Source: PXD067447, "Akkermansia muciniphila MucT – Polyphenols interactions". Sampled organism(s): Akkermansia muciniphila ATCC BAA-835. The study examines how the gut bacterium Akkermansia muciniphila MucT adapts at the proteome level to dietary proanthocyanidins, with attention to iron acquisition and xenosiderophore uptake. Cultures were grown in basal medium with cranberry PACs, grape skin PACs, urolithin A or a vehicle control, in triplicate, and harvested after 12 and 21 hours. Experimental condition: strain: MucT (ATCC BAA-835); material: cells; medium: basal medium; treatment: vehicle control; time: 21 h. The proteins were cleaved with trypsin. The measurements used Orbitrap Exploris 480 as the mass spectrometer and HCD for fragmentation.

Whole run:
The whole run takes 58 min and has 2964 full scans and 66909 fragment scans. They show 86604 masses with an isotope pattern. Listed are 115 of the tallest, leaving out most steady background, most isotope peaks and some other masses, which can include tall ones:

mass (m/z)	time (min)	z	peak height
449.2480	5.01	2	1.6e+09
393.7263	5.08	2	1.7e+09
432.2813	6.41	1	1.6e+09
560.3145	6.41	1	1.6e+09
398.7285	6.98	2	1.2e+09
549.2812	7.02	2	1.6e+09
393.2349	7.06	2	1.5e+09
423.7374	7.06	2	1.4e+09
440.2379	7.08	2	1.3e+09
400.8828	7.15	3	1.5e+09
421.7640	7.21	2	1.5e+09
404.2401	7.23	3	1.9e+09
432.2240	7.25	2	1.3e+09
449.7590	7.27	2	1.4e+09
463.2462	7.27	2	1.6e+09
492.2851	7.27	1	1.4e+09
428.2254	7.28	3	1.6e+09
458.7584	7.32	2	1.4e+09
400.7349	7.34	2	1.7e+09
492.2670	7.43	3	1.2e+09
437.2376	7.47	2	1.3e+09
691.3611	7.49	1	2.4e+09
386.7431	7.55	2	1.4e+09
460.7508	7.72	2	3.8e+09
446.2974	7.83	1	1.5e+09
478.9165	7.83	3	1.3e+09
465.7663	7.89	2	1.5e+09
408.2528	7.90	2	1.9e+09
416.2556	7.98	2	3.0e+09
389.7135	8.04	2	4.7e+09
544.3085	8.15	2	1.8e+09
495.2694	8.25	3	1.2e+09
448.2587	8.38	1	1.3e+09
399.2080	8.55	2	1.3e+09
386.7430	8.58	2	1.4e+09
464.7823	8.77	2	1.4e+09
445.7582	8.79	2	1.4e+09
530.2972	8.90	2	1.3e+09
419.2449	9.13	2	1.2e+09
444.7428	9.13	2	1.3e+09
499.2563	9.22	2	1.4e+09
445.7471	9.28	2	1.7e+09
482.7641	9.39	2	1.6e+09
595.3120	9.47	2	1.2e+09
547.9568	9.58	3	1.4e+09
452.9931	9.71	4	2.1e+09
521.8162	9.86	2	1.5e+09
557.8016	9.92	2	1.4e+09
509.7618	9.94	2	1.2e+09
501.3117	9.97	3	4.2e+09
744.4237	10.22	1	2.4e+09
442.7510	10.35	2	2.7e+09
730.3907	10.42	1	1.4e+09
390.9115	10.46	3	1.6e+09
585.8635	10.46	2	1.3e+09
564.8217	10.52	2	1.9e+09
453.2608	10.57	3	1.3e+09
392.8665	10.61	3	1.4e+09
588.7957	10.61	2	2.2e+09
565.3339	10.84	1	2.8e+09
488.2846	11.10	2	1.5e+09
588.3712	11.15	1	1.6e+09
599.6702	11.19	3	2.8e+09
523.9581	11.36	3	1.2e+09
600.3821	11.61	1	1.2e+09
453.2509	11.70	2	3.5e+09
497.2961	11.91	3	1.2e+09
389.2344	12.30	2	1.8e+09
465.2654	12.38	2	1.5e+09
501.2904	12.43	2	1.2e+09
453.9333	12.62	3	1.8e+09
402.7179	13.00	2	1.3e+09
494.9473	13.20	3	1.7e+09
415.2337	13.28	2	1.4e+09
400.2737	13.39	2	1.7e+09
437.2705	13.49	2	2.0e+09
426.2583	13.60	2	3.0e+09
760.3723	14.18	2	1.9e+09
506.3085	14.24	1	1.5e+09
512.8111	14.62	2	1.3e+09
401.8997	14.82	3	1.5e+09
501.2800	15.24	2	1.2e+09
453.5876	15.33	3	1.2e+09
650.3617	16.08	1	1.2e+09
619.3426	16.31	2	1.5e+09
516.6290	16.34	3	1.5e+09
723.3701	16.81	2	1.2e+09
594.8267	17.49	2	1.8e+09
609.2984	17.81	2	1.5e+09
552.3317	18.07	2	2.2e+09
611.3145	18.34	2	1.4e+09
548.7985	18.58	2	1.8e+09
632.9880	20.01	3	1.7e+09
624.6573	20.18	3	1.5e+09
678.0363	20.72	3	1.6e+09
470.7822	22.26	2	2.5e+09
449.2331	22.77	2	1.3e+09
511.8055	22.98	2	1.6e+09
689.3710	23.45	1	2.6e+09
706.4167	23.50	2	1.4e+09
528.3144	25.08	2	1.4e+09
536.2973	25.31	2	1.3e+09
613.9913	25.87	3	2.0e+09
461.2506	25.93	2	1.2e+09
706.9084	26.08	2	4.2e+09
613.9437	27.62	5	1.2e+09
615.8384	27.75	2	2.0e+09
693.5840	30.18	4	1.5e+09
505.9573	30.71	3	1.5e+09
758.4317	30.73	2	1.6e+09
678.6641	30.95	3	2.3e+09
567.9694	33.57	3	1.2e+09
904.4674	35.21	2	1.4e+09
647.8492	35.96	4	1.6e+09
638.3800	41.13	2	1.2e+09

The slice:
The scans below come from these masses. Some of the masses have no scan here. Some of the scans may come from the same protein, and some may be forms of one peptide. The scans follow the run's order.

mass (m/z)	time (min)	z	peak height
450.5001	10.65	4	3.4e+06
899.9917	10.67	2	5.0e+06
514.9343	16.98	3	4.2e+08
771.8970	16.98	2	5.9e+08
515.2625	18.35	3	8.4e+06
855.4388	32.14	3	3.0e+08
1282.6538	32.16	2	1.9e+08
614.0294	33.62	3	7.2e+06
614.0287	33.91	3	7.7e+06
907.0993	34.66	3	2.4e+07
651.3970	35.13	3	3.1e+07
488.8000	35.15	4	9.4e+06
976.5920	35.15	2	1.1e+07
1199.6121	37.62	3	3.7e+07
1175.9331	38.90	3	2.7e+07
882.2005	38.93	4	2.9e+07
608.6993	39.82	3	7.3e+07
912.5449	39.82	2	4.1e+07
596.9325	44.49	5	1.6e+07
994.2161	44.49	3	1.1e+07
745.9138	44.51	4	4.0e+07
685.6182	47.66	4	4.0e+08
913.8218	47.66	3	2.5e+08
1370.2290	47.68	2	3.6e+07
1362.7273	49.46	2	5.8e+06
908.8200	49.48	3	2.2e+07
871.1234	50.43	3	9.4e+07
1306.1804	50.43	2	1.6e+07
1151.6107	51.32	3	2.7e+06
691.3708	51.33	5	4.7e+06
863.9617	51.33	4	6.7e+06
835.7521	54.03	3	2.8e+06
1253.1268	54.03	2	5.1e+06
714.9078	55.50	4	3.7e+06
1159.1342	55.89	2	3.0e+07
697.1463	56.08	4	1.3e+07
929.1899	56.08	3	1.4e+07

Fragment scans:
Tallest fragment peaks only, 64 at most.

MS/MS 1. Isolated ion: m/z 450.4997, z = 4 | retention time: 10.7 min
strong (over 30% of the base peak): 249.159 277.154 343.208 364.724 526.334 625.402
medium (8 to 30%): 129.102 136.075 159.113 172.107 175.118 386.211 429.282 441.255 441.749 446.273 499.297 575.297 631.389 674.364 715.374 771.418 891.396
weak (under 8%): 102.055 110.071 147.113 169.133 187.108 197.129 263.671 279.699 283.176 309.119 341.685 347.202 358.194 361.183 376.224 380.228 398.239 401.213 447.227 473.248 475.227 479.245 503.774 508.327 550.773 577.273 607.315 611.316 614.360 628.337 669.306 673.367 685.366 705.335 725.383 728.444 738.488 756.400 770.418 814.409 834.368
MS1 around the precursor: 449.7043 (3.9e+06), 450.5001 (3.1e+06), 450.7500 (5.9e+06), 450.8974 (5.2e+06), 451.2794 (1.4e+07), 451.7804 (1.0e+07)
Match: KKSIELDRTVGPNGER (prob. 90%)
Protein: Type II and III secretion system protein (Amuc_1098, B2UR39)
Interpreted peaks:
| m/z | ion |
|---|---|
| 102.055 | imm(E) |
| 129.102 | b2++ |
| 175.118 | y1 |
| 361.183 | y3 |
| 475.227 | y4 |
| 550.773 | y10++ |
| 607.315 | y11++ |
| 614.360 | b11++ |
Likely interfering peptide: YLVPPGKK (2+, m/z 451.28): y1 147.113, b2 277.154, b3 376.224, y4 429.282, y5 526.334, y6 625.402, y7 738.488

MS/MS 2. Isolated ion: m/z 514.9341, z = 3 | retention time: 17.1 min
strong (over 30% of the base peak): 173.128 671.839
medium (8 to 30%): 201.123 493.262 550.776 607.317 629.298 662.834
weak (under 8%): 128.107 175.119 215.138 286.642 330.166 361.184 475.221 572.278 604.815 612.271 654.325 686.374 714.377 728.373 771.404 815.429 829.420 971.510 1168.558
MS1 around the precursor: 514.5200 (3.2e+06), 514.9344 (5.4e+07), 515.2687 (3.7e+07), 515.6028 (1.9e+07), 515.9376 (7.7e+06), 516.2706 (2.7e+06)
Against scan 1, the neutral mass is about 256.19 Da lighter. Recurring here: that scan's y1, y3, y4, y10++ and y11++.
Match: SIELDRTVGPNGER (prob. 99%)
Protein: Type II and III secretion system protein (Amuc_1098, B2UR39)
Interpreted peaks:
| m/z | ion |
|---|---|
| 173.128 | a2 |
| 175.119 | y1 |
| 201.123 | b2 |
| 286.642 | y5++ |
| 330.166 | b3 |
| 361.184 | y3 |
| 475.221 | y4 |
| 493.262 | y9++ |
| 550.776 | y10++ |
| 572.278 | y5 |
| 607.317 | y11++ |
| 612.271 | y6-NH3 |
| 629.298 | y6 |
| 662.834 | y12-H2O++ |
| 671.839 | y12++ |
| 714.377 | b6 |
| 728.373 | y7 |
| 815.429 | b7 |
| 829.420 | y8 |
| 971.510 | b9 |

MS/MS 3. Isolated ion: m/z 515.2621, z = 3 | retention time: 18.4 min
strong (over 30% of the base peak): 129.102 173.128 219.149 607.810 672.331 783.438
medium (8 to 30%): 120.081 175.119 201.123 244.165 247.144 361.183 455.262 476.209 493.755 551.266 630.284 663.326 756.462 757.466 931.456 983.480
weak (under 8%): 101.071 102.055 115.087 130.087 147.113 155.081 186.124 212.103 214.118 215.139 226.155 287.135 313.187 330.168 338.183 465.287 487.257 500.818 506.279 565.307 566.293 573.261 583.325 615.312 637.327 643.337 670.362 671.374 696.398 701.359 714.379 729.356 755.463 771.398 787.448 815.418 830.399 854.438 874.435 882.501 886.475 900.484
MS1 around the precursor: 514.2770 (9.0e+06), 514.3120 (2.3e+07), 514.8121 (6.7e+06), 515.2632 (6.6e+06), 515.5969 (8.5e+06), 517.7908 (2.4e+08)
Against scan 2, the neutral mass is about 0.98 Da heavier. Shared peaks include that scan's b2, b3, b6, b7, y1 and y3. Moved by the same mass, divided by the ion's charge: scan 2's y4 to 476.209, y5 to 573.261, y5++ to 287.135, y6 to 630.284, y7 to 729.356.
Match: SIELDRTVGPN[Deamidated]GER (prob. 99%)
Protein: Type II and III secretion system protein (Amuc_1098, B2UR39)
Interpreted peaks:
| m/z | ion |
|---|---|
| 102.055 | imm(E) |
| 155.081 | internal-GP |
| 173.128 | a2 |
| 175.119 | y1 |
| 201.123 | b2 |
| 287.135 | y5++ |
| 330.168 | b3 |
| 361.183 | y3 |
| 476.209 | y4 |
| 493.755 | y9++ |
| 551.266 | y10++ |
| 573.261 | y5 |
| 607.810 | y11++ |
| 630.284 | y6 |
| 663.326 | y12-H2O++ |
| 672.331 | y12++ |
| 714.379 | b6 |
| 729.356 | y7 |
| 815.418 | b7 |
| 830.399 | y8 |

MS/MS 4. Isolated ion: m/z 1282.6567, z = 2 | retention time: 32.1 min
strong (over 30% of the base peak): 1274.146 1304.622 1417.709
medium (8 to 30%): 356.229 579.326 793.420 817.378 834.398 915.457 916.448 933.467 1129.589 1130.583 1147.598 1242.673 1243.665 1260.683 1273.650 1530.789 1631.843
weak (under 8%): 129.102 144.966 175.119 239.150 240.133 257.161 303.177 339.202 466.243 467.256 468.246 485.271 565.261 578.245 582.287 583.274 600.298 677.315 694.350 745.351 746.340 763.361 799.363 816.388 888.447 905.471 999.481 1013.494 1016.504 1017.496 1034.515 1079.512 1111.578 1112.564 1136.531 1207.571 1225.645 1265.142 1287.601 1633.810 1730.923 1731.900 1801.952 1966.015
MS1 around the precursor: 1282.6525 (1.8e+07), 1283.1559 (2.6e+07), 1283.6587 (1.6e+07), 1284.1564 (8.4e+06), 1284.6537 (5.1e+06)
Match: QKVEDYAVTILPAGGNDVDLYQR (prob. 99%)
Protein: Type II and III secretion system protein (Amuc_1098, B2UR39)
Interpreted peaks:
| m/z | ion |
|---|---|
| 175.119 | y1 |
| 239.150 | b2-H2O |
| 240.133 | b2-NH3 |
| 257.161 | b2 |
| 303.177 | y2 |
| 339.202 | b3-NH3 |
| 356.229 | b3 |
| 466.243 | y3 |
| 467.256 | b4-H2O |
| 468.246 | b4-NH3 |
| 485.271 | b4 |
| 579.326 | y4 |
| 582.287 | b5-H2O |
| 583.274 | b5-NH3 |
| 600.298 | b5 |
| 694.350 | y5 |
| 745.351 | b6-H2O |
| 746.340 | b6-NH3 |
| 763.361 | b6 |
| 793.420 | y6 |
| 816.388 | b7-H2O |
| 817.378 | b7-NH3 |
| 834.398 | b7 |
| 905.471 | a8 |
| 915.457 | b8-H2O |
| 916.448 | b8-NH3 |
| 933.467 | b8 |
| 1016.504 | b9-H2O |
| 1017.496 | b9-NH3 |
| 1034.515 | b9 |
| 1079.512 | y9 |
| 1129.589 | b10-H2O |
| 1130.583 | b10-H2O iso1 |
| 1136.531 | y10 |
| 1147.598 | b10 |
| 1207.571 | y11 |
| 1242.673 | b11-H2O |
| 1243.665 | b11-NH3 |
| 1260.683 | b11 |
| 1273.650 | p-H2O++ |
| 1274.146 | p-NH3++ |
| 1287.601 | y12-NH3 |
| 1304.622 | y12 |
| 1417.709 | y13 |
| 1530.789 | y14 |
| 1631.843 | y15 |
| 1801.952 | y17 |

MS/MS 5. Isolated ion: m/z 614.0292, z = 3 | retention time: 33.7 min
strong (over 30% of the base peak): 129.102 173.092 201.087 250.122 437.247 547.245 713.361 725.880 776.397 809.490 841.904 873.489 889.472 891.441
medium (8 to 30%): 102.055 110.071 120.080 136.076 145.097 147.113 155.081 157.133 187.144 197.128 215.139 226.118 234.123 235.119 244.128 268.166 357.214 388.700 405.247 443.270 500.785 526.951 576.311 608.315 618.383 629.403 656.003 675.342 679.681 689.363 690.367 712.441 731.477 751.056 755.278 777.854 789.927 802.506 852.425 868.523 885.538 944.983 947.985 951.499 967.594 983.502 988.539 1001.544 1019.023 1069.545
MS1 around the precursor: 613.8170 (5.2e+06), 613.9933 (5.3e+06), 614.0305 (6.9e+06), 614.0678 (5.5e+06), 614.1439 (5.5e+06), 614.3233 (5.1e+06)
Match: IGQLKLTNVPM[Oxidation]LEVLR (prob. 60%); none of these (prob. 40%)
Protein: Type II and III secretion system protein (Amuc_1098, B2UR39), if the peptide is right
Interpreted peaks:
| m/z | ion |
|---|---|
| 102.055 | imm(E) |
| 405.247 | y7-CH4SO++ |
| 437.247 | y7++ |
| 629.403 | y5 |
| 809.490 | y7-CH4SO |
| 868.523 | b8 |
| 873.489 | y7 |
| 967.594 | b9 |
Likely interfering peptide: NFKAEVYVLTKEEGGR (3+, m/z 613.99): y5 547.245, y6 675.342, b6 689.363, b7 852.425, y8 889.472, b8 951.499, y9 988.539

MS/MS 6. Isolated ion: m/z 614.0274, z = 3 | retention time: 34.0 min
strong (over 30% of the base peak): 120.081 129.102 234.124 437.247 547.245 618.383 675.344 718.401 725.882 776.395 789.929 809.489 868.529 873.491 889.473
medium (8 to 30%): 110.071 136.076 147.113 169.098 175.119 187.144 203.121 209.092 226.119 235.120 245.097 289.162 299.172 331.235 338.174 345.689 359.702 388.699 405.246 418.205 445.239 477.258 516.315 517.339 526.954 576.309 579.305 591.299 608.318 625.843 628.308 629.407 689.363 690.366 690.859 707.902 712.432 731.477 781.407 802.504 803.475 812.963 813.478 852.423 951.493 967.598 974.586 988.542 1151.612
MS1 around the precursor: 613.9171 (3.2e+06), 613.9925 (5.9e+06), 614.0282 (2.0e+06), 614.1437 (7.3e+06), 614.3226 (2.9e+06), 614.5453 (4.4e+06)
Match: IGQLKLTNVPM[Oxidation]LEVLR (prob. 90%)
Protein: Type II and III secretion system protein (Amuc_1098, B2UR39)
Interpreted peaks:
| m/z | ion |
|---|---|
| 175.119 | y1 |
| 299.172 | b3 |
| 405.246 | y7-CH4SO++ |
| 437.247 | y7++ |
| 516.315 | y4 |
| 629.407 | y5 |
| 712.432 | y6-CH4SO |
| 718.401 | b13-H2O++ |
| 809.489 | y7-CH4SO |
| 868.529 | b8 |
| 873.491 | y7 |
| 967.598 | b9 |
Likely interfering peptide: NFKAEVYVLTKEEGGR (3+, m/z 613.99): y3 289.162, y4 418.205, y5 547.245, y6 675.344, b6 689.363, y7 776.395, b7 852.423, y8 889.473, b8 951.493, y9 988.542, y10 1151.612

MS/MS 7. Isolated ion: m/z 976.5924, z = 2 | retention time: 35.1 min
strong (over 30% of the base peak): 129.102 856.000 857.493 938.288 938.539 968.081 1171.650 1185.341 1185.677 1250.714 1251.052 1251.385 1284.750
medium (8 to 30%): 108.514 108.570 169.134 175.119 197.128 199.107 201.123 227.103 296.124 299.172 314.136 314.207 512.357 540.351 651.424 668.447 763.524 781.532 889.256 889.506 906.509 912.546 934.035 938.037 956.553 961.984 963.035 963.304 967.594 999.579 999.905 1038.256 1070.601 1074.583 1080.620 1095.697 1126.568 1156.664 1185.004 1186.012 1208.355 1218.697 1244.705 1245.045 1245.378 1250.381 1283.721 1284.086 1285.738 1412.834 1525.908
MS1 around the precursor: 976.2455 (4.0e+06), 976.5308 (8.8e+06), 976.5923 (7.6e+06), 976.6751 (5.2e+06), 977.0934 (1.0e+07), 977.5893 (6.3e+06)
Match: KIGQLKLTNVPMLEVLR (prob. 99%)
Protein: Type II and III secretion system protein (Amuc_1098, B2UR39)
Interpreted peaks:
| m/z | ion |
|---|---|
| 175.119 | y1 |
| 299.172 | internal-IGQ |
| 512.357 | a5 |
| 540.351 | b5 |
| 651.424 | b6-NH3 |
| 668.447 | b6 |
| 763.524 | b7-H2O |
| 781.532 | b7 |
| 856.000 | y15++ |
| 857.493 | y7 |
| 912.546 | y16++ |
| 938.539 | y8-H2O |
| 956.553 | y8 |
| 967.594 | p-H2O++ |
| 968.081 | p-NH3++ |
| 1070.601 | y9 |
| 1095.697 | b10 |
| 1171.650 | y10 |
| 1284.750 | y11 |
| 1412.834 | y12 |
| 1525.908 | y13 |

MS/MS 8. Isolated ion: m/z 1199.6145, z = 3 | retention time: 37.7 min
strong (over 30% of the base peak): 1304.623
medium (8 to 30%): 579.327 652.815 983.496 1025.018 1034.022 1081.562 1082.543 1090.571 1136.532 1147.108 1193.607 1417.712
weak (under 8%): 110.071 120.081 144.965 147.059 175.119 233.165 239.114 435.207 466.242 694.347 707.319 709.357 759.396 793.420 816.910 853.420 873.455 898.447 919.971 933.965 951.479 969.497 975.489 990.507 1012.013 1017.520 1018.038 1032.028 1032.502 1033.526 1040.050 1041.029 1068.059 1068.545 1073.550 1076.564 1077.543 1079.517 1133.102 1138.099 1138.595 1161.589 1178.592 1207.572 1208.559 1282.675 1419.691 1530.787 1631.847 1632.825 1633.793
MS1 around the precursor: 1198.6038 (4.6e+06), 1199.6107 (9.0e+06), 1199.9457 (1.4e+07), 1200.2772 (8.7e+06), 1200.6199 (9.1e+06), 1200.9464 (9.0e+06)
Compared with scan 4, the neutral mass is about 1032.52 Da heavier. Shared peaks include that scan's y6, y9, y10, y11, y12, y13, y14 and y15. Moved by the same mass: that scan's b5 to 1632.825 (b14 here).
Match: FIC[Propionamide]SNAGLRQKVEDYAVTILPAGGNDVDLYQR (prob. 70%); none of these (prob. 30%)
Protein: Type II and III secretion system protein (Amuc_1098, B2UR39), if the peptide is right
Interpreted peaks:
| m/z | ion |
|---|---|
| 120.081 | imm(F) |
| 175.119 | y1 |
| 233.165 | a2 |
| 435.207 | b3 |
| 466.242 | y3 |
| 579.327 | y4 |
| 652.815 | y12++ |
| 694.347 | y5 |
| 707.319 | b6 |
| 709.357 | y13++ |
| 759.396 | b13++ |
| 793.420 | y6 |
| 816.910 | b14++ |
| 898.447 | b15++ |
| 933.965 | b16++ |
| 983.496 | b17++ |
| 1025.018 | b18-H2O++ |
| 1033.526 | b9 |
| 1034.022 | b18++ |
| 1079.517 | y9 |
| 1081.562 | b19-H2O++ |
| 1090.571 | b19++ |
| 1136.532 | y10 |
| 1138.099 | b20-H2O++ |
| 1138.595 | b20-NH3++ |
| 1147.108 | b20++ |
| 1161.589 | b10 |
| 1193.607 | p-H2O+++ |
| 1207.572 | y11 |
| 1282.675 | y23++ |
| 1304.623 | y12 |
| 1417.712 | y13 |
| 1530.787 | y14 |
| 1631.847 | y15 |
| 1632.825 | b14 |

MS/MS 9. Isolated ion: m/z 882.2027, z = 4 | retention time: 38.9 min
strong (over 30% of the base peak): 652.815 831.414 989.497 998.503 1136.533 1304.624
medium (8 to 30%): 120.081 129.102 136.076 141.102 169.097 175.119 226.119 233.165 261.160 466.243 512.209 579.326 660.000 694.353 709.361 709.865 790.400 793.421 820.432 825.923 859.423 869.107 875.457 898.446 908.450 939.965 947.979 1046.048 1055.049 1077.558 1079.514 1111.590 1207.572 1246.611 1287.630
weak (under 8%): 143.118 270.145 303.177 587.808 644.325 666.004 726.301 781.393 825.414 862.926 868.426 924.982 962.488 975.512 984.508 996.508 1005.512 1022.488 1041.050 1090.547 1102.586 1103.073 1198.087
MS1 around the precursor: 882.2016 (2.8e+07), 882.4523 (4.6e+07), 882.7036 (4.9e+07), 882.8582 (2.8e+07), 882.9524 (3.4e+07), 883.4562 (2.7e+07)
Compared with scan 4, this peptide measures about 961.48 Da heavier. The peaks in common include scan 4's y3, y4, y5, y6, y9, y10, y11 and y12.
Match: FICSNAGLRQKVEDYAVTILPAGGNDVDLYQR (prob. 99%)
Protein: Type II and III secretion system protein (Amuc_1098, B2UR39)
Interpreted peaks:
| m/z | ion |
|---|---|
| 120.081 | imm(F) |
| 136.076 | imm(Y) |
| 141.102 | internal-PA-CO |
| 169.097 | internal-PA |
| 175.119 | y1 |
| 226.119 | internal-PAG |
| 233.165 | a2 |
| 261.160 | b2 |
| 303.177 | y2 |
| 466.243 | y3 |
| 512.209 | internal-PAGGND |
| 579.326 | y4 |
| 652.815 | y12++ |
| 666.004 | b18+++ |
| 694.353 | y5 |
| 709.361 | y13++ |
| 709.865 | y13++ iso1 |
| 781.393 | b14++ |
| 793.421 | y6 |
| 862.926 | b15++ |
| 898.446 | b16++ |
| 908.450 | y7 |
| 947.979 | b17++ |
| 962.488 | b9 |
| 989.497 | b18-H2O++ |
| 998.503 | b18++ |
| 1022.488 | y8 |
| 1046.048 | b19-H2O++ |
| 1055.049 | b19++ |
| 1079.514 | y9 |
| 1090.547 | b10 |
| 1102.586 | b20-H2O++ |
| 1103.073 | b20-NH3++ |
| 1111.590 | b20++ |
| 1136.533 | y10 |
| 1207.572 | y11 |
| 1304.624 | y12 |

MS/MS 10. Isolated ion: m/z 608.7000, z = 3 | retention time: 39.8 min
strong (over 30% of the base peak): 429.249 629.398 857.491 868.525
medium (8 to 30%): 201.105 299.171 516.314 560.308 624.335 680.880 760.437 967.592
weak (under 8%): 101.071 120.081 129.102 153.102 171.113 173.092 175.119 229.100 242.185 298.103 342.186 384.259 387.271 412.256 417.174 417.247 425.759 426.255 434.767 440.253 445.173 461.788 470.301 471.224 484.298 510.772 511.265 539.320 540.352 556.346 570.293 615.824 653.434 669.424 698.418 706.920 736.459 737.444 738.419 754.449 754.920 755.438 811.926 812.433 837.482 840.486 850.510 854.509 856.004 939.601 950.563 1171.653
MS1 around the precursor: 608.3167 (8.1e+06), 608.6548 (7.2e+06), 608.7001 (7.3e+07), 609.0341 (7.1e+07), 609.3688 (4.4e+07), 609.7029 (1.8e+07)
Relative to scan 6, this peptide measures about 15.98 Da lighter. Recurring here: that scan's b3, b8, b9, y1, y4 and y5. Moved by the same mass, divided by the ion's charge: scan 6's y7 to 857.491, y7++ to 429.249.
Match: IGQLKLTNVPMLEVLR (prob. 99%)
Protein: Type II and III secretion system protein (Amuc_1098, B2UR39)
Interpreted peaks:
| m/z | ion |
|---|---|
| 101.071 | imm(Q) |
| 153.102 | b2-H2O |
| 171.113 | b2 |
| 175.119 | y1 |
| 201.105 | internal-PM-CO |
| 229.100 | internal-PM |
| 242.185 | internal-LK |
| 299.171 | b3 |
| 342.186 | internal-PML |
| 384.259 | a4 |
| 387.271 | y3 |
| 412.256 | b4 |
| 425.759 | b8-H2O++ |
| 426.255 | b8-NH3++ |
| 429.249 | y7++ |
| 434.767 | b8++ |
| 471.224 | internal-PMLE |
| 484.298 | b9++ |
| 516.314 | y4 |
| 540.352 | b5 |
| 570.293 | internal-PMLEV |
| 629.398 | y5 |
| 653.434 | b6 |
| 706.920 | y12++ |
| 754.449 | y13-H2O++ |
| 760.437 | y6 |
| 850.510 | b8-H2O |
| 856.004 | y15++ |
| 857.491 | y7 |
| 868.525 | b8 |
| 939.601 | a9 |
| 950.563 | b9-NH3 |
| 967.592 | b9 |
| 1171.653 | y10 |

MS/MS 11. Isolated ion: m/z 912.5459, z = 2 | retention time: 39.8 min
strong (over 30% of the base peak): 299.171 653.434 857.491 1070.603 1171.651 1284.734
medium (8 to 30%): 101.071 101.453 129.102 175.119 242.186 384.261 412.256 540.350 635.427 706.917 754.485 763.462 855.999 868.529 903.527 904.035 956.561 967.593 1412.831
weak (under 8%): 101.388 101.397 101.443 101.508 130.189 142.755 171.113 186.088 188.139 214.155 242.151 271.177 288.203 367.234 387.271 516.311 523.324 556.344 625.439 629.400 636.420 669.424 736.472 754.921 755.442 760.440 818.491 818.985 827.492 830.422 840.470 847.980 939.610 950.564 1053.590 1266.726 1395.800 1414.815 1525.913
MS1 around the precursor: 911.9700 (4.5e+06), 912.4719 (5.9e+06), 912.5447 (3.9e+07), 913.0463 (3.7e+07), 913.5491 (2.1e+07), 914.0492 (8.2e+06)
The same neutral mass as scan 10, at another charge and at about the same time. The peaks in common include that scan's y3, y4, y5, y6, y7, y10, y12++ and y15++.
Match: IGQLKLTNVPMLEVLR (prob. 99%)
Protein: Type II and III secretion system protein (Amuc_1098, B2UR39)
Interpreted peaks:
| m/z | ion |
|---|---|
| 101.071 | imm(Q) |
| 171.113 | b2 |
| 175.119 | y1 |
| 186.088 | internal-GQ |
| 214.155 | internal-QL-CO |
| 242.151 | internal-QL |
| 242.186 | internal-LK |
| 271.177 | a3 |
| 288.203 | y2 |
| 299.171 | b3 |
| 384.261 | a4 |
| 387.271 | y3 |
| 412.256 | b4 |
| 516.311 | y4 |
| 523.324 | b5-NH3 |
| 540.350 | b5 |
| 625.439 | a6 |
| 629.400 | y5 |
| 635.427 | b6-H2O |
| 653.434 | b6 |
| 706.917 | y12++ |
| 736.472 | b7-H2O |
| 754.485 | b7 |
| 760.440 | y6 |
| 763.462 | y13++ |
| 818.491 | y14-H2O++ |
| 827.492 | y14++ |
| 840.470 | y7-NH3 |
| 855.999 | y15++ |
| 857.491 | y7 |
| 868.529 | b8 |
| 904.035 | p-NH3++ |
| 950.564 | b9-NH3 |
| 956.561 | y8 |
| 967.593 | b9 |
| 1070.603 | y9 |
| 1171.651 | y10 |
| 1266.726 | y11-H2O |
| 1284.734 | y11 |
| 1395.800 | y12-NH3 |
| 1412.831 | y12 |
| 1525.913 | y13 |

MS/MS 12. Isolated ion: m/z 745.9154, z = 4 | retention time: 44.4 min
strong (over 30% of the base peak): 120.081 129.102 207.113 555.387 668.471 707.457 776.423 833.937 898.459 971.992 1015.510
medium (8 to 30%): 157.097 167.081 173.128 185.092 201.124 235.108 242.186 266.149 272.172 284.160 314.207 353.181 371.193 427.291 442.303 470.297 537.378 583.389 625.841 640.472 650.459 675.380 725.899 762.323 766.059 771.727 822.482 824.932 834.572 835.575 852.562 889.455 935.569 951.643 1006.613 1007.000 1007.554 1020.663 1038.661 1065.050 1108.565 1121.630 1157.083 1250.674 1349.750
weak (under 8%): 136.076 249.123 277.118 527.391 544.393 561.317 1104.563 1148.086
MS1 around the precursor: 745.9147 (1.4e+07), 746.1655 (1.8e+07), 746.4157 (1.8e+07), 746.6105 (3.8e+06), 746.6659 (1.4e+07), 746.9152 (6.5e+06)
Match: LKSIIIPSVSFEDTTVEDAIDYLRKK (prob. 99%)
Protein: Type II and III secretion system protein (Amuc_1098, B2UR39)
Interpreted peaks:
| m/z | ion |
|---|---|
| 120.081 | imm(F) |
| 129.102 | y1-H2O |
| 136.076 | imm(Y) |
| 157.097 | internal-PS-CO |
| 167.081 | internal-PS-H2O |
| 173.128 | internal-SI-CO |
| 185.092 | internal-PS |
| 201.124 | internal-SI |
| 207.113 | internal-SF-CO |
| 235.108 | internal-SF |
| 242.186 | b2 |
| 249.123 | internal-FE-CO |
| 266.149 | internal-PSV-H2O |
| 277.118 | internal-FE |
| 284.160 | internal-PSV |
| 314.207 | internal-SII |
| 371.193 | internal-PSVS |
| 427.291 | internal-SIII |
| 442.303 | b4 |
| 527.391 | a5 |
| 537.378 | b5-H2O |
| 544.393 | y4 |
| 555.387 | b5 |
| 561.317 | y9++ |
| 625.841 | y10++ |
| 640.472 | a6 |
| 650.459 | b6-H2O |
| 668.471 | b6 |
| 675.380 | y11++ |
| 707.457 | y5 |
| 725.899 | y12++ |
| 771.727 | y20+++ |
| 776.423 | y13++ |
| 822.482 | y6 |
| 824.932 | y14-H2O++ |
| 833.937 | y14++ |
| 852.562 | b8 |
| 889.455 | y15-H2O++ |
| 898.459 | y15++ |
| 935.569 | y7 |
| 971.992 | y16++ |
| 1006.613 | y8 |
| 1007.000 | y17-NH3++ |
| 1015.510 | y17++ |
| 1038.661 | b10 |
| 1065.050 | y18++ |
| 1108.565 | y19++ |
| 1121.630 | y9 |
| 1148.086 | y20-H2O++ |
| 1157.083 | y20++ |
| 1250.674 | y10 |
| 1349.750 | y11 |

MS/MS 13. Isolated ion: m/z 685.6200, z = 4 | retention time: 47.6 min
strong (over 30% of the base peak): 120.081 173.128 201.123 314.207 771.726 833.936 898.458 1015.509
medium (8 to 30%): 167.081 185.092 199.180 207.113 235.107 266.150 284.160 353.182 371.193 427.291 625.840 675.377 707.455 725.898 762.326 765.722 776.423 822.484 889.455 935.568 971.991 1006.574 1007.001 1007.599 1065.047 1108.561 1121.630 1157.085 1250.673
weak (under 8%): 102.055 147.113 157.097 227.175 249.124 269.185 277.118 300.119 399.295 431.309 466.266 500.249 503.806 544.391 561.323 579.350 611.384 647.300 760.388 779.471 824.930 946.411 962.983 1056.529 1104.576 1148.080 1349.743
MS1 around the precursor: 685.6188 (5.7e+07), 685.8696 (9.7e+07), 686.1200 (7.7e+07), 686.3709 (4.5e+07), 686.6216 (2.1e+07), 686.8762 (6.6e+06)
Compared with scan 12, the neutral mass is about 241.18 Da lighter. The peaks in common include that scan's y14++, y15++, y16++, y17++, y18++, y19++, y20++ and y20+++. Shifted by that mass: that scan's b4 to 201.123 (b2 here), b5 to 314.207 (b3 here), b6 to 427.291 (b4 here).
Match: SIIIPSVSFEDTTVEDAIDYLRKK (prob. 99%)
Protein: Type II and III secretion system protein (Amuc_1098, B2UR39)
Interpreted peaks:
| m/z | ion |
|---|---|
| 102.055 | imm(E) |
| 120.081 | imm(F) |
| 147.113 | y1 |
| 157.097 | internal-PS-CO |
| 167.081 | internal-PS-H2O |
| 173.128 | a2 |
| 185.092 | internal-PS |
| 199.180 | internal-II-CO |
| 201.123 | b2 |
| 207.113 | internal-SF-CO |
| 227.175 | internal-II |
| 235.107 | internal-SF |
| 249.124 | internal-FE-CO |
| 266.150 | internal-PSV-H2O |
| 277.118 | internal-FE |
| 284.160 | internal-PSV |
| 314.207 | b3 |
| 371.193 | internal-PSVS |
| 399.295 | a4 |
| 427.291 | b4 |
| 431.309 | y3 |
| 503.806 | y8++ |
| 544.391 | y4 |
| 561.323 | y9++ |
| 625.840 | y10++ |
| 647.300 | internal-PSVSFE |
| 675.377 | y11++ |
| 707.455 | y5 |
| 725.898 | y12++ |
| 771.726 | y20+++ |
| 776.423 | y13++ |
| 779.471 | b8-H2O |
| 822.484 | y6 |
| 824.930 | y14-H2O++ |
| 833.936 | y14++ |
| 889.455 | y15-H2O++ |
| 898.458 | y15++ |
| 935.568 | y7 |
| 962.983 | y16-H2O++ |
| 971.991 | y16++ |
| 1007.001 | y17-NH3++ |
| 1015.509 | y17++ |
| 1056.529 | y18-NH3++ |
| 1065.047 | y18++ |
| 1108.561 | y19++ |
| 1121.630 | y9 |
| 1148.080 | y20-H2O++ |
| 1157.085 | y20++ |
| 1250.673 | y10 |
| 1349.743 | y11 |

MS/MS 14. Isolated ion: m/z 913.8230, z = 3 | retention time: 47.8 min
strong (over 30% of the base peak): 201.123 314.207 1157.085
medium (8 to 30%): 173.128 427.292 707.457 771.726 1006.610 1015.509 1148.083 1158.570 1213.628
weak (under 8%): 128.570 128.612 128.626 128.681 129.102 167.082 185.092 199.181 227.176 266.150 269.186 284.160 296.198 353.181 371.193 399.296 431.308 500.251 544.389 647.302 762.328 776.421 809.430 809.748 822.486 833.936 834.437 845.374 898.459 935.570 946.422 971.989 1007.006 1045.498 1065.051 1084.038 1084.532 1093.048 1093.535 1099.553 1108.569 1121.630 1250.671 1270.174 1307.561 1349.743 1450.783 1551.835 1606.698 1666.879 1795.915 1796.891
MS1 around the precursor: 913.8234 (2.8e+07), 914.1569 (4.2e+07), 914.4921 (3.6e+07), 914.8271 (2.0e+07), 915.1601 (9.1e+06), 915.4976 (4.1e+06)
Same neutral mass as scan 13, in a different charge state and at about the same time. Recurring here: scan 13's y13++, y14++, y15++, y16++, y17++, y18++, y19++ and y20++.
Match: SIIIPSVSFEDTTVEDAIDYLRKK (prob. 99%)
Protein: Type II and III secretion system protein (Amuc_1098, B2UR39)
Interpreted peaks:
| m/z | ion |
|---|---|
| 129.102 | y1-H2O |
| 167.082 | internal-PS-H2O |
| 173.128 | a2 |
| 185.092 | internal-PS |
| 199.181 | internal-II-CO |
| 201.123 | b2 |
| 227.176 | internal-II |
| 266.150 | internal-PSV-H2O |
| 284.160 | internal-PSV |
| 296.198 | b3-H2O |
| 314.207 | b3 |
| 371.193 | internal-PSVS |
| 399.296 | a4 |
| 427.292 | b4 |
| 431.308 | y3 |
| 544.389 | y4 |
| 647.302 | internal-PSVSFE |
| 707.457 | y5 |
| 776.421 | y13++ |
| 822.486 | y6 |
| 833.936 | y14++ |
| 834.437 | y14++ iso1 |
| 898.459 | y15++ |
| 935.570 | y7 |
| 971.989 | y16++ |
| 1006.610 | y8 |
| 1007.006 | y17-NH3++ |
| 1015.509 | y17++ |
| 1065.051 | y18++ |
| 1099.553 | y19-H2O++ |
| 1108.569 | y19++ |
| 1121.630 | y9 |
| 1148.083 | y20-H2O++ |
| 1157.085 | y20++ |
| 1213.628 | y21++ |
| 1250.671 | y10 |
| 1270.174 | y22++ |
| 1349.743 | y11 |
| 1450.783 | y12 |
| 1551.835 | y13 |
| 1666.879 | y14 |
| 1795.915 | y15 |

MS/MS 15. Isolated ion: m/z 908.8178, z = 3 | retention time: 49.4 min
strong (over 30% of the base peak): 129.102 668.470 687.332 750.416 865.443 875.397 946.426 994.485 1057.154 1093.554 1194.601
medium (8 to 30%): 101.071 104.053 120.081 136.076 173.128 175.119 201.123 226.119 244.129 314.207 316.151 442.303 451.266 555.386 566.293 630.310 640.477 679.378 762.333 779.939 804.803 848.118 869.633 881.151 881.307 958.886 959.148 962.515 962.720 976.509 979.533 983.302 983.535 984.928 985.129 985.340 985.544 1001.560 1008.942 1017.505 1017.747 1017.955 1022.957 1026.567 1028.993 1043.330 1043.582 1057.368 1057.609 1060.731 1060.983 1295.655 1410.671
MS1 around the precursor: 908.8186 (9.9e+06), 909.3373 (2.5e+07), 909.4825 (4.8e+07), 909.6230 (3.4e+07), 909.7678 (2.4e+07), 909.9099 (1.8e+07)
Compared with scan 12, the neutral mass is about 256.20 Da lighter. Recurring here: that scan's b4, b5 and b6. Shifted by that mass: scan 12's y5 to 451.266 (y3 here), y6 to 566.293 (y4 here), y7 to 679.378 (y5 here), y8 to 750.416 (y6 here), y9 to 865.443 (y7 here).
Match: LKSIIIPSVSFEDTTVEDAIDYLR (prob. 99%)
Protein: Type II and III secretion system protein (Amuc_1098, B2UR39)
Interpreted peaks:
| m/z | ion |
|---|---|
| 120.081 | imm(F) |
| 136.076 | imm(Y) |
| 175.119 | y1 |
| 314.207 | internal-SII |
| 442.303 | b4 |
| 451.266 | y3 |
| 555.386 | b5 |
| 566.293 | y4 |
| 640.477 | a6 |
| 668.470 | b6 |
| 679.378 | y5 |
| 750.416 | y6 |
| 865.443 | y7 |
| 994.485 | y8 |
| 1028.993 | y18++ |
| 1093.554 | y9 |
| 1194.601 | y10 |
| 1295.655 | y11 |
| 1410.671 | y12 |

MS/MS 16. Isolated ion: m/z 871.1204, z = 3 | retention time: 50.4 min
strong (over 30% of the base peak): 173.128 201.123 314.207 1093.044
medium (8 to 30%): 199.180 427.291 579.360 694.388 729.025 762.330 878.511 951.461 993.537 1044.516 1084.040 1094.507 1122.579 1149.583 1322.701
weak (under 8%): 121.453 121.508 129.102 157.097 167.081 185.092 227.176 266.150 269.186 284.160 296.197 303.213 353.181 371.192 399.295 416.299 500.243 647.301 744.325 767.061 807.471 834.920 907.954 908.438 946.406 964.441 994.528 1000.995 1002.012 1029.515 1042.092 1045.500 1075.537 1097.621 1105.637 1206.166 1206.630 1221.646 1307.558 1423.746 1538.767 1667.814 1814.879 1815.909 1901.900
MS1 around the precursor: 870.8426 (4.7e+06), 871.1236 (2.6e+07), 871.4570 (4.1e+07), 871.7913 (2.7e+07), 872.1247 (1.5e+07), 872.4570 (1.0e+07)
Compared with scan 14, this peptide measures about 128.11 Da lighter. The peaks in common include that scan's b2, b3 and b4. Moved by the same mass: scan 14's y5 to 579.360 (y4 here), y6 to 694.388 (y5 here), y7 to 807.471 (y6 here), y8 to 878.511 (y7 here), y9 to 993.537 (y8 here).
Match: SIIIPSVSFEDTTVEDAIDYLRK (prob. 99%)
Protein: Type II and III secretion system protein (Amuc_1098, B2UR39)
Interpreted peaks:
| m/z | ion |
|---|---|
| 129.102 | y1-H2O |
| 157.097 | internal-PS-CO |
| 167.081 | internal-PS-H2O |
| 173.128 | a2 |
| 185.092 | internal-PS |
| 199.180 | internal-II-CO |
| 201.123 | b2 |
| 227.176 | internal-II |
| 266.150 | internal-PSV-H2O |
| 284.160 | internal-PSV |
| 296.197 | b3-H2O |
| 303.213 | y2 |
| 314.207 | b3 |
| 371.192 | internal-PSVS |
| 399.295 | a4 |
| 416.299 | y3 |
| 427.291 | b4 |
| 579.360 | y4 |
| 647.301 | internal-PSVSFE |
| 694.388 | y5 |
| 807.471 | y6 |
| 878.511 | y7 |
| 907.954 | y15++ |
| 951.461 | y16++ |
| 993.537 | y8 |
| 1000.995 | y17++ |
| 1044.516 | y18++ |
| 1084.040 | y19-H2O++ |
| 1093.044 | y19++ |
| 1122.579 | y9 |
| 1149.583 | y20++ |
| 1221.646 | y10 |
| 1322.701 | y11 |
| 1423.746 | y12 |
| 1538.767 | y13 |
| 1667.814 | y14 |
| 1814.879 | y15 |
| 1901.900 | y16 |

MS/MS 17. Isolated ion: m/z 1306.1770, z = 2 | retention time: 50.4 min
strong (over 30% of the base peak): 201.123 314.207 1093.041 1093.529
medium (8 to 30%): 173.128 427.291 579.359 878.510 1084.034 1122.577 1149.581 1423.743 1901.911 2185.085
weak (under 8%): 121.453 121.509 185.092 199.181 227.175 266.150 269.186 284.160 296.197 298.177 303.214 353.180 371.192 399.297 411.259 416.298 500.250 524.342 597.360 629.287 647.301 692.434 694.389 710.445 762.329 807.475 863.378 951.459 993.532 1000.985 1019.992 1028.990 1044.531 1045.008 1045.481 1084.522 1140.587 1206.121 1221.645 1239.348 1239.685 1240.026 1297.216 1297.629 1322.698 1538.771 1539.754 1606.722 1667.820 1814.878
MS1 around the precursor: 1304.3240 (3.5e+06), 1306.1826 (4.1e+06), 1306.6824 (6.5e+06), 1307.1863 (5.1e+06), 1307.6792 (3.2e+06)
Same neutral mass as scan 16, in a different charge state and at about the same time. Shared peaks include scan 16's y13, y14, y15, y16, y16++, y17++, y19++ and y20++.
Match: SIIIPSVSFEDTTVEDAIDYLRK (prob. 99%)
Protein: Type II and III secretion system protein (Amuc_1098, B2UR39)
Interpreted peaks:
| m/z | ion |
|---|---|
| 173.128 | a2 |
| 185.092 | internal-PS |
| 199.181 | internal-II-CO |
| 201.123 | b2 |
| 227.175 | internal-II |
| 266.150 | internal-PSV-H2O |
| 284.160 | internal-PSV |
| 296.197 | b3-H2O |
| 298.177 | internal-IPS |
| 303.214 | y2 |
| 314.207 | b3 |
| 371.192 | internal-PSVS |
| 399.297 | a4 |
| 411.259 | internal-IIPS |
| 416.298 | y3 |
| 427.291 | b4 |
| 524.342 | b5 |
| 579.359 | y4 |
| 647.301 | internal-PSVSFE |
| 692.434 | b7-H2O |
| 694.389 | y5 |
| 710.445 | b7 |
| 807.475 | y6 |
| 878.510 | y7 |
| 951.459 | y16++ |
| 993.532 | y8 |
| 1000.985 | y17++ |
| 1084.034 | y19-H2O++ |
| 1084.522 | y19-NH3++ |
| 1093.041 | y19++ |
| 1122.577 | y9 |
| 1149.581 | y20++ |
| 1206.121 | y21++ |
| 1221.645 | y10 |
| 1322.698 | y11 |
| 1423.743 | y12 |
| 1538.771 | y13 |
| 1667.820 | y14 |
| 1814.878 | y15 |
| 1901.911 | y16 |

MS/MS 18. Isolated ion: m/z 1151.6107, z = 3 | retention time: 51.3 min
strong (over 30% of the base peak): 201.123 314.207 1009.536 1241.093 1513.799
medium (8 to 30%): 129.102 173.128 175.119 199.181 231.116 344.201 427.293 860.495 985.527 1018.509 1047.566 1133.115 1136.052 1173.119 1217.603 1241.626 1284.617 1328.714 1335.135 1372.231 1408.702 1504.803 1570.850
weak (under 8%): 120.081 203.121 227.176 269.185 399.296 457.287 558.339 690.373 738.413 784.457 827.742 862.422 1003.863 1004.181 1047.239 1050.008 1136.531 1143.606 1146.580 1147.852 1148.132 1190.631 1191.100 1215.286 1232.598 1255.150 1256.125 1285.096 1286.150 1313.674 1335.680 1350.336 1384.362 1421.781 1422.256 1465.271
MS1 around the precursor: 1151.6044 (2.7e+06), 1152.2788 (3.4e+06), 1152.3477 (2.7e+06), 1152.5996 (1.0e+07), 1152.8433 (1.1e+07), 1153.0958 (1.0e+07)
Against scan 13, the neutral mass is about 713.36 Da heavier. Recurring here: scan 13's b2, b3 and b4. Shifted by that mass, divided by the ion's charge: that scan's y13++ to 1133.115 (y19++ here), y14++ to 1190.631 (y20++ here), y15++ to 1255.150 (y21++ here), y19++ to 1465.271 (y25++ here).
Match: SIIIPSVSFEDTTVEDAIDYLRKKSIELDR (prob. 90%)
Protein: Type II and III secretion system protein (Amuc_1098, B2UR39)
Interpreted peaks:
| m/z | ion |
|---|---|
| 120.081 | imm(F) |
| 173.128 | a2 |
| 175.119 | y1 |
| 199.181 | internal-II-CO |
| 201.123 | b2 |
| 227.176 | internal-II |
| 314.207 | b3 |
| 399.296 | a4 |
| 427.293 | b4 |
| 860.495 | y7 |
| 1133.115 | y19++ |
| 1190.631 | y20++ |
| 1255.150 | y21++ |
| 1465.271 | y25++ |
| 1504.803 | y26-H2O++ |
| 1513.799 | y26++ |

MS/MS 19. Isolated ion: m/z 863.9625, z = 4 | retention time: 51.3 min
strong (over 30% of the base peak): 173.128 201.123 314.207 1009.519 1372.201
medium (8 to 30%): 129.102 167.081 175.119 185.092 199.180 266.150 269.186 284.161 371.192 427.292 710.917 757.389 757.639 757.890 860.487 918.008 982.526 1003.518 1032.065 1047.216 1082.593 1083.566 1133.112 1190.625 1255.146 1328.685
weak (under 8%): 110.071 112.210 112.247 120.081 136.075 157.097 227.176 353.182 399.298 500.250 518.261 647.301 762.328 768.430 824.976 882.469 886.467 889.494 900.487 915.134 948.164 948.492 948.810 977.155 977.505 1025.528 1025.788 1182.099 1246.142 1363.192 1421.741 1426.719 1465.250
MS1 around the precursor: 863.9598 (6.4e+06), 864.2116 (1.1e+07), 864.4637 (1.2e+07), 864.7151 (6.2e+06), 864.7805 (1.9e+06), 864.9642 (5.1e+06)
Same neutral mass as scan 18, in a different charge state and at about the same time. The peaks in common include that scan's b3, b4, y1, y7, y19++, y20++, y21++ and y25++.
Match: SIIIPSVSFEDTTVEDAIDYLRKKSIELDR (prob. 99%)
Protein: Type II and III secretion system protein (Amuc_1098, B2UR39)
Interpreted peaks:
| m/z | ion |
|---|---|
| 120.081 | imm(F) |
| 136.075 | imm(Y) |
| 157.097 | internal-PS-CO |
| 167.081 | internal-PS-H2O |
| 173.128 | a2 |
| 175.119 | y1 |
| 185.092 | internal-PS |
| 199.180 | internal-II-CO |
| 201.123 | b2 |
| 227.176 | internal-II |
| 266.150 | internal-PSV-H2O |
| 284.161 | internal-PSV |
| 314.207 | b3 |
| 371.192 | internal-PSVS |
| 399.298 | a4 |
| 427.292 | b4 |
| 518.261 | internal-PSVSF |
| 647.301 | internal-PSVSFE |
| 710.917 | y11++ |
| 768.430 | y12++ |
| 824.976 | y13++ |
| 860.487 | y7 |
| 915.134 | y23+++ |
| 918.008 | y15++ |
| 948.164 | y24+++ |
| 948.492 | y24+++ iso1 |
| 977.155 | y25+++ |
| 982.526 | y16++ |
| 1009.519 | y26+++ |
| 1032.065 | y17++ |
| 1047.216 | y27+++ |
| 1082.593 | y18++ |
| 1133.112 | y19++ |
| 1182.099 | y20-NH3++ |
| 1190.625 | y20++ |
| 1246.142 | y21-H2O++ |
| 1255.146 | y21++ |
| 1328.685 | y22++ |
| 1363.192 | y23-H2O++ |
| 1372.201 | y23++ |
| 1421.741 | y24++ |
| 1465.250 | y25++ |

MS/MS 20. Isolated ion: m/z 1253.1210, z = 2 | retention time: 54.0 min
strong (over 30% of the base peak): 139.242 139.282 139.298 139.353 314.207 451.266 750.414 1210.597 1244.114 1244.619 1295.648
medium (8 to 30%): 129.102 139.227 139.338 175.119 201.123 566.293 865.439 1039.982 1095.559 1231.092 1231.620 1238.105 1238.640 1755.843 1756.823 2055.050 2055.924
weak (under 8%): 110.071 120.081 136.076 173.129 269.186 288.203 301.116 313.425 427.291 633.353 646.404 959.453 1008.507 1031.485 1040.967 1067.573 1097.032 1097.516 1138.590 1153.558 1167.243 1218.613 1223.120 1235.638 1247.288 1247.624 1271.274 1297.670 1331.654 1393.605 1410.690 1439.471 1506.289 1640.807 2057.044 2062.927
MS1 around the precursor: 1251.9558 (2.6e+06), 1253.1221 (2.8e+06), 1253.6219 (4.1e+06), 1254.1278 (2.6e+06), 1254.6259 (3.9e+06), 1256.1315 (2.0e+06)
Against scan 16, this peptide measures about 106.11 Da lighter. Recurring here: that scan's b2, b3 and b4. Shifted by that mass, divided by the ion's charge: scan 16's y19++ to 1039.982 (y18++ here).
Match: SIIIPSVSFEDTTVEDAIDYLR, carrying a sodium ion in place of a proton (+21.982 Da) at an undetermined site (prob. 90%)
Protein: Type II and III secretion system protein (Amuc_1098, B2UR39)
Interpreted peaks:
| m/z | ion |
|---|---|
| 120.081 | imm(F) |
| 136.076 | imm(Y) |
| 173.129 | a2 |
| 175.119 | y1 |
| 201.123 | b2 |
| 288.203 | y2 |
| 314.207 | b3 |
| 427.291 | b4 |
| 451.266 | y3 |
| 566.293 | y4 |
| 750.414 | y6 |
| 865.439 | y7 |
| 1039.982 | y18++ |
| 1210.597 | b11 |
| 1244.114 | p-H2O++ |
| 1244.619 | p-NH3++ |
| 1295.648 | y11 |
| 1640.807 | b15 |
| 1755.843 | b16 |

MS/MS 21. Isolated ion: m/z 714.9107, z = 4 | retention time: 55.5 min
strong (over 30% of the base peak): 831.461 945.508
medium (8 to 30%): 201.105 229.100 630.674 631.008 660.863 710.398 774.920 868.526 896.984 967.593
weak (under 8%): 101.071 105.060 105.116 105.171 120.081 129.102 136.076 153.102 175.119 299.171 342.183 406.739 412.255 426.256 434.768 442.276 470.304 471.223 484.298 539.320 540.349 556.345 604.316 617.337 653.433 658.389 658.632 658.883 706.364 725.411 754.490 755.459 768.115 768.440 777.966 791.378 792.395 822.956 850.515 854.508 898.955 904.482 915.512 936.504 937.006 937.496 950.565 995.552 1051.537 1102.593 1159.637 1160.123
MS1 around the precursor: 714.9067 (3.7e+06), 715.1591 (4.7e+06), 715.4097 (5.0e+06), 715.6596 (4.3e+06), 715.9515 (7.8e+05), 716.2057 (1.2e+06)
Compared with scan 10, this peptide measures about 1032.54 Da heavier. The peaks in common include scan 10's b4, b5, b6, b8, b8++, b9, b9++ and y1. Moved by the same mass, divided by the ion's charge: scan 10's y7++ to 945.508 (y16++ here).
Match: IGQLKLTNVPMLEVLRFIC[Propionamide]SNAGLR (prob. 90%)
Protein: Type II and III secretion system protein (Amuc_1098, B2UR39)
Interpreted peaks:
| m/z | ion |
|---|---|
| 101.071 | imm(Q) |
| 120.081 | imm(F) |
| 153.102 | b2-H2O |
| 175.119 | y1 |
| 201.105 | internal-PM-CO |
| 229.100 | internal-PM |
| 299.171 | b3 |
| 342.183 | internal-PML |
| 412.255 | b4 |
| 426.256 | b8-NH3++ |
| 434.768 | b8++ |
| 484.298 | b9++ |
| 540.349 | b5 |
| 604.316 | y10++ |
| 617.337 | y6 |
| 630.674 | y16+++ |
| 631.008 | y16+++ iso1 |
| 653.433 | b6 |
| 660.863 | y11++ |
| 710.398 | y12++ |
| 754.490 | b7 |
| 774.920 | y13++ |
| 791.378 | y7 |
| 822.956 | y14-NH3++ |
| 831.461 | y14++ |
| 850.515 | b8-H2O |
| 868.526 | b8 |
| 896.984 | y15++ |
| 936.504 | y16-H2O++ |
| 937.006 | y16-H2O++ iso1 |
| 945.508 | y16++ |
| 950.565 | b9-NH3 |
| 967.593 | b9 |
| 1051.537 | y9 |
| 1102.593 | y19++ |

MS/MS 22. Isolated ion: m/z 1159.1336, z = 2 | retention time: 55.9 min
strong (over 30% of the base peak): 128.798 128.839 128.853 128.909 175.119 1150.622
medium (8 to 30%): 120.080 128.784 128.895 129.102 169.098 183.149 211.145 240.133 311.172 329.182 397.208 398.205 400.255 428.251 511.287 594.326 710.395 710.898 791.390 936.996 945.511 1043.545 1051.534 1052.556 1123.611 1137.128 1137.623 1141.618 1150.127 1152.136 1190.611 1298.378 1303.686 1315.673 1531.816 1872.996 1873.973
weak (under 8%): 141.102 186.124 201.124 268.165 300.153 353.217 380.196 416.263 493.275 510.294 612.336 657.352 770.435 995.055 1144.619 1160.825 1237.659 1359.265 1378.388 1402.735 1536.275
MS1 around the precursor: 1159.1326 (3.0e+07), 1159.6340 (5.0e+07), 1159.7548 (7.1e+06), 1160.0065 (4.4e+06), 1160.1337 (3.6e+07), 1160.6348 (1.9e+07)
Match: LTNVPMLEVLRFIC[Propionamide]SNAGLR (prob. 35%); none of these (prob. 65%)
Protein: Type II and III secretion system protein (Amuc_1098, B2UR39), if the peptide is right
Interpreted peaks:
| m/z | ion |
|---|---|
| 120.080 | imm(F) |
| 175.119 | y1 |
| 311.172 | b3-H2O |
| 329.182 | b3 |
| 400.255 | a4 |
| 416.263 | y4 |
| 428.251 | b4 |
| 710.395 | y12++ |
| 710.898 | y12++ iso1 |
| 791.390 | y7 |
| 936.996 | y16-NH3++ |
| 945.511 | y16++ |
| 995.055 | y17++ |
| 1043.545 | y18-NH3++ |
| 1051.534 | y9 |
| 1150.127 | p-H2O++ |
| 1150.622 | p-NH3++ |
| 1190.611 | y10-NH3 |
| 1303.686 | y11-NH3 |
| 1531.816 | y13-NH3 |
| 1872.996 | y16-NH3 |

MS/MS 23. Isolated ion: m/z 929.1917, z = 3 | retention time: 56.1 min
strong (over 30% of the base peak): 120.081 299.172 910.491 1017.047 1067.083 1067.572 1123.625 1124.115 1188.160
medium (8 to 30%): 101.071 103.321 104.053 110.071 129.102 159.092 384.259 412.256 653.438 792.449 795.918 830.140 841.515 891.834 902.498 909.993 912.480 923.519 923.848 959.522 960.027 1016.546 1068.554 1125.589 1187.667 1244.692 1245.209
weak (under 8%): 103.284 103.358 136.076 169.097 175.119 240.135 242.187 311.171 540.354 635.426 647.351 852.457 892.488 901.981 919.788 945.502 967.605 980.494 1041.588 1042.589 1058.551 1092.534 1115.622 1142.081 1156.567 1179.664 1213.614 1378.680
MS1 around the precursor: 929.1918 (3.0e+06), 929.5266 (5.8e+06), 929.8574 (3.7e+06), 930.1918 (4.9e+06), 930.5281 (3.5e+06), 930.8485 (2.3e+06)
Against scan 21, this peptide measures about 71.06 Da lighter. Shared peaks include that scan's b3, b4, b5, b6, b9 and y1. Shifted by that mass, divided by the ion's charge: that scan's y9 to 980.494, y16++ to 909.993, y19++ to 1067.083.
Match: IGQLKLTNVPMLEVLRFICSNAGLR (prob. 90%)
Protein: Type II and III secretion system protein (Amuc_1098, B2UR39)
Interpreted peaks:
| m/z | ion |
|---|---|
| 101.071 | imm(Q) |
| 104.053 | imm(M) |
| 120.081 | imm(F) |
| 175.119 | y1 |
| 299.172 | b3 |
| 311.171 | internal-NVP |
| 384.259 | a4 |
| 412.256 | b4 |
| 540.354 | b5 |
| 635.426 | b6-H2O |
| 653.438 | b6 |
| 852.457 | y15-H2O++ |
| 909.993 | y16++ |
| 910.491 | y16++ iso1 |
| 923.519 | p-NH3+++ |
| 923.848 | p-NH3+++ iso1 |
| 959.522 | y17++ |
| 960.027 | y17++ iso1 |
| 967.605 | b9 |
| 980.494 | y9 |
| 1016.546 | y18++ |
| 1017.047 | y18++ iso1 |
| 1058.551 | y19-NH3++ |
| 1067.083 | y19++ |
| 1123.625 | y20++ |
| 1187.667 | y21++ |

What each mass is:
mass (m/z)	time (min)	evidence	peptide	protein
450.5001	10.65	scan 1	KKSIELDRTVGPNGER	Type II and III secretion system protein (B2UR39)
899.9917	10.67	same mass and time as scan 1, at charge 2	KKSIELDRTVGPNGER	Type II and III secretion system protein (B2UR39)
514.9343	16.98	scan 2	SIELDRTVGPNGER	Type II and III secretion system protein (B2UR39)
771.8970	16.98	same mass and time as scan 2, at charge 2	SIELDRTVGPNGER	Type II and III secretion system protein (B2UR39)
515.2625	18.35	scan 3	SIELDRTVGPN[Deamidated]GER	Type II and III secretion system protein (B2UR39)
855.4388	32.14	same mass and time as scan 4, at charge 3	QKVEDYAVTILPAGGNDVDLYQR	Type II and III secretion system protein (B2UR39)
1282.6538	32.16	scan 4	QKVEDYAVTILPAGGNDVDLYQR	Type II and III secretion system protein (B2UR39)
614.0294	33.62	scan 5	IGQLKLTNVPM[Oxidation]LEVLR (uncertain)	Type II and III secretion system protein (B2UR39), if the peptide is right
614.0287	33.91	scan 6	IGQLKLTNVPM[Oxidation]LEVLR	Type II and III secretion system protein (B2UR39)
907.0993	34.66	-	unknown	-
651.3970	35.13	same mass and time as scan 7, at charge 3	KIGQLKLTNVPMLEVLR	Type II and III secretion system protein (B2UR39)
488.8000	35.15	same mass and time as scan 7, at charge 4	KIGQLKLTNVPMLEVLR	Type II and III secretion system protein (B2UR39)
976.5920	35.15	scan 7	KIGQLKLTNVPMLEVLR	Type II and III secretion system protein (B2UR39)
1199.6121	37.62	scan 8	FIC[Propionamide]SNAGLRQKVEDYAVTILPAGGNDVDLYQR (uncertain)	Type II and III secretion system protein (B2UR39), if the peptide is right
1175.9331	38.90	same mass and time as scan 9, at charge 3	FICSNAGLRQKVEDYAVTILPAGGNDVDLYQR	Type II and III secretion system protein (B2UR39)
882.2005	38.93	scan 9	FICSNAGLRQKVEDYAVTILPAGGNDVDLYQR	Type II and III secretion system protein (B2UR39)
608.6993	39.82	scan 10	IGQLKLTNVPMLEVLR	Type II and III secretion system protein (B2UR39)
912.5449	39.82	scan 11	IGQLKLTNVPMLEVLR	Type II and III secretion system protein (B2UR39)
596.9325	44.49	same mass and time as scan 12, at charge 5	LKSIIIPSVSFEDTTVEDAIDYLRKK	Type II and III secretion system protein (B2UR39)
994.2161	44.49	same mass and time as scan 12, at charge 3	LKSIIIPSVSFEDTTVEDAIDYLRKK	Type II and III secretion system protein (B2UR39)
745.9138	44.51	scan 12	LKSIIIPSVSFEDTTVEDAIDYLRKK	Type II and III secretion system protein (B2UR39)
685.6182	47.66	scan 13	SIIIPSVSFEDTTVEDAIDYLRKK	Type II and III secretion system protein (B2UR39)
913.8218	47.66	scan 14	SIIIPSVSFEDTTVEDAIDYLRKK	Type II and III secretion system protein (B2UR39)
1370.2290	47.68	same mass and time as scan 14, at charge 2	SIIIPSVSFEDTTVEDAIDYLRKK	Type II and III secretion system protein (B2UR39)
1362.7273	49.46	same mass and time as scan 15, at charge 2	LKSIIIPSVSFEDTTVEDAIDYLR	Type II and III secretion system protein (B2UR39)
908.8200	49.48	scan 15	LKSIIIPSVSFEDTTVEDAIDYLR	Type II and III secretion system protein (B2UR39)
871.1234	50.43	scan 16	SIIIPSVSFEDTTVEDAIDYLRK	Type II and III secretion system protein (B2UR39)
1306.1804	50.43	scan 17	SIIIPSVSFEDTTVEDAIDYLRK	Type II and III secretion system protein (B2UR39)
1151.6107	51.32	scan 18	SIIIPSVSFEDTTVEDAIDYLRKKSIELDR	Type II and III secretion system protein (B2UR39)
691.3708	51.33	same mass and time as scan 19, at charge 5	SIIIPSVSFEDTTVEDAIDYLRKKSIELDR	Type II and III secretion system protein (B2UR39)
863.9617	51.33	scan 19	SIIIPSVSFEDTTVEDAIDYLRKKSIELDR	Type II and III secretion system protein (B2UR39)
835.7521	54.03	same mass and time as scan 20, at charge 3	SIIIPSVSFEDTTVEDAIDYLR with a sodium ion in place of a proton (+21.982 Da) (unlocalised)	Type II and III secretion system protein (B2UR39)
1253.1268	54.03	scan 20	SIIIPSVSFEDTTVEDAIDYLR with a sodium ion in place of a proton (+21.982 Da); the site is not settled	Type II and III secretion system protein (B2UR39)
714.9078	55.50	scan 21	IGQLKLTNVPMLEVLRFIC[Propionamide]SNAGLR	Type II and III secretion system protein (B2UR39)
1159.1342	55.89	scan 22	LTNVPMLEVLRFIC[Propionamide]SNAGLR (only a guess)	Type II and III secretion system protein (B2UR39), if the peptide is right
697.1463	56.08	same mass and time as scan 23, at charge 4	IGQLKLTNVPMLEVLRFICSNAGLR	Type II and III secretion system protein (B2UR39)
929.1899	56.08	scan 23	IGQLKLTNVPMLEVLRFICSNAGLR	Type II and III secretion system protein (B2UR39)

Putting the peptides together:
- Scans 1, 2, 3, 4, 6, 7, 9, 10, 11, 12, 13, 14, 15, 16, 17, 18, 19, 20, 21 and 23: 13 peptides of Type II and III secretion system protein (Amuc_1098, B2UR39). These scans cover residues 287-326 and 376-424 of its 907 residues. Scans 5, 8 and 22 may belong here too.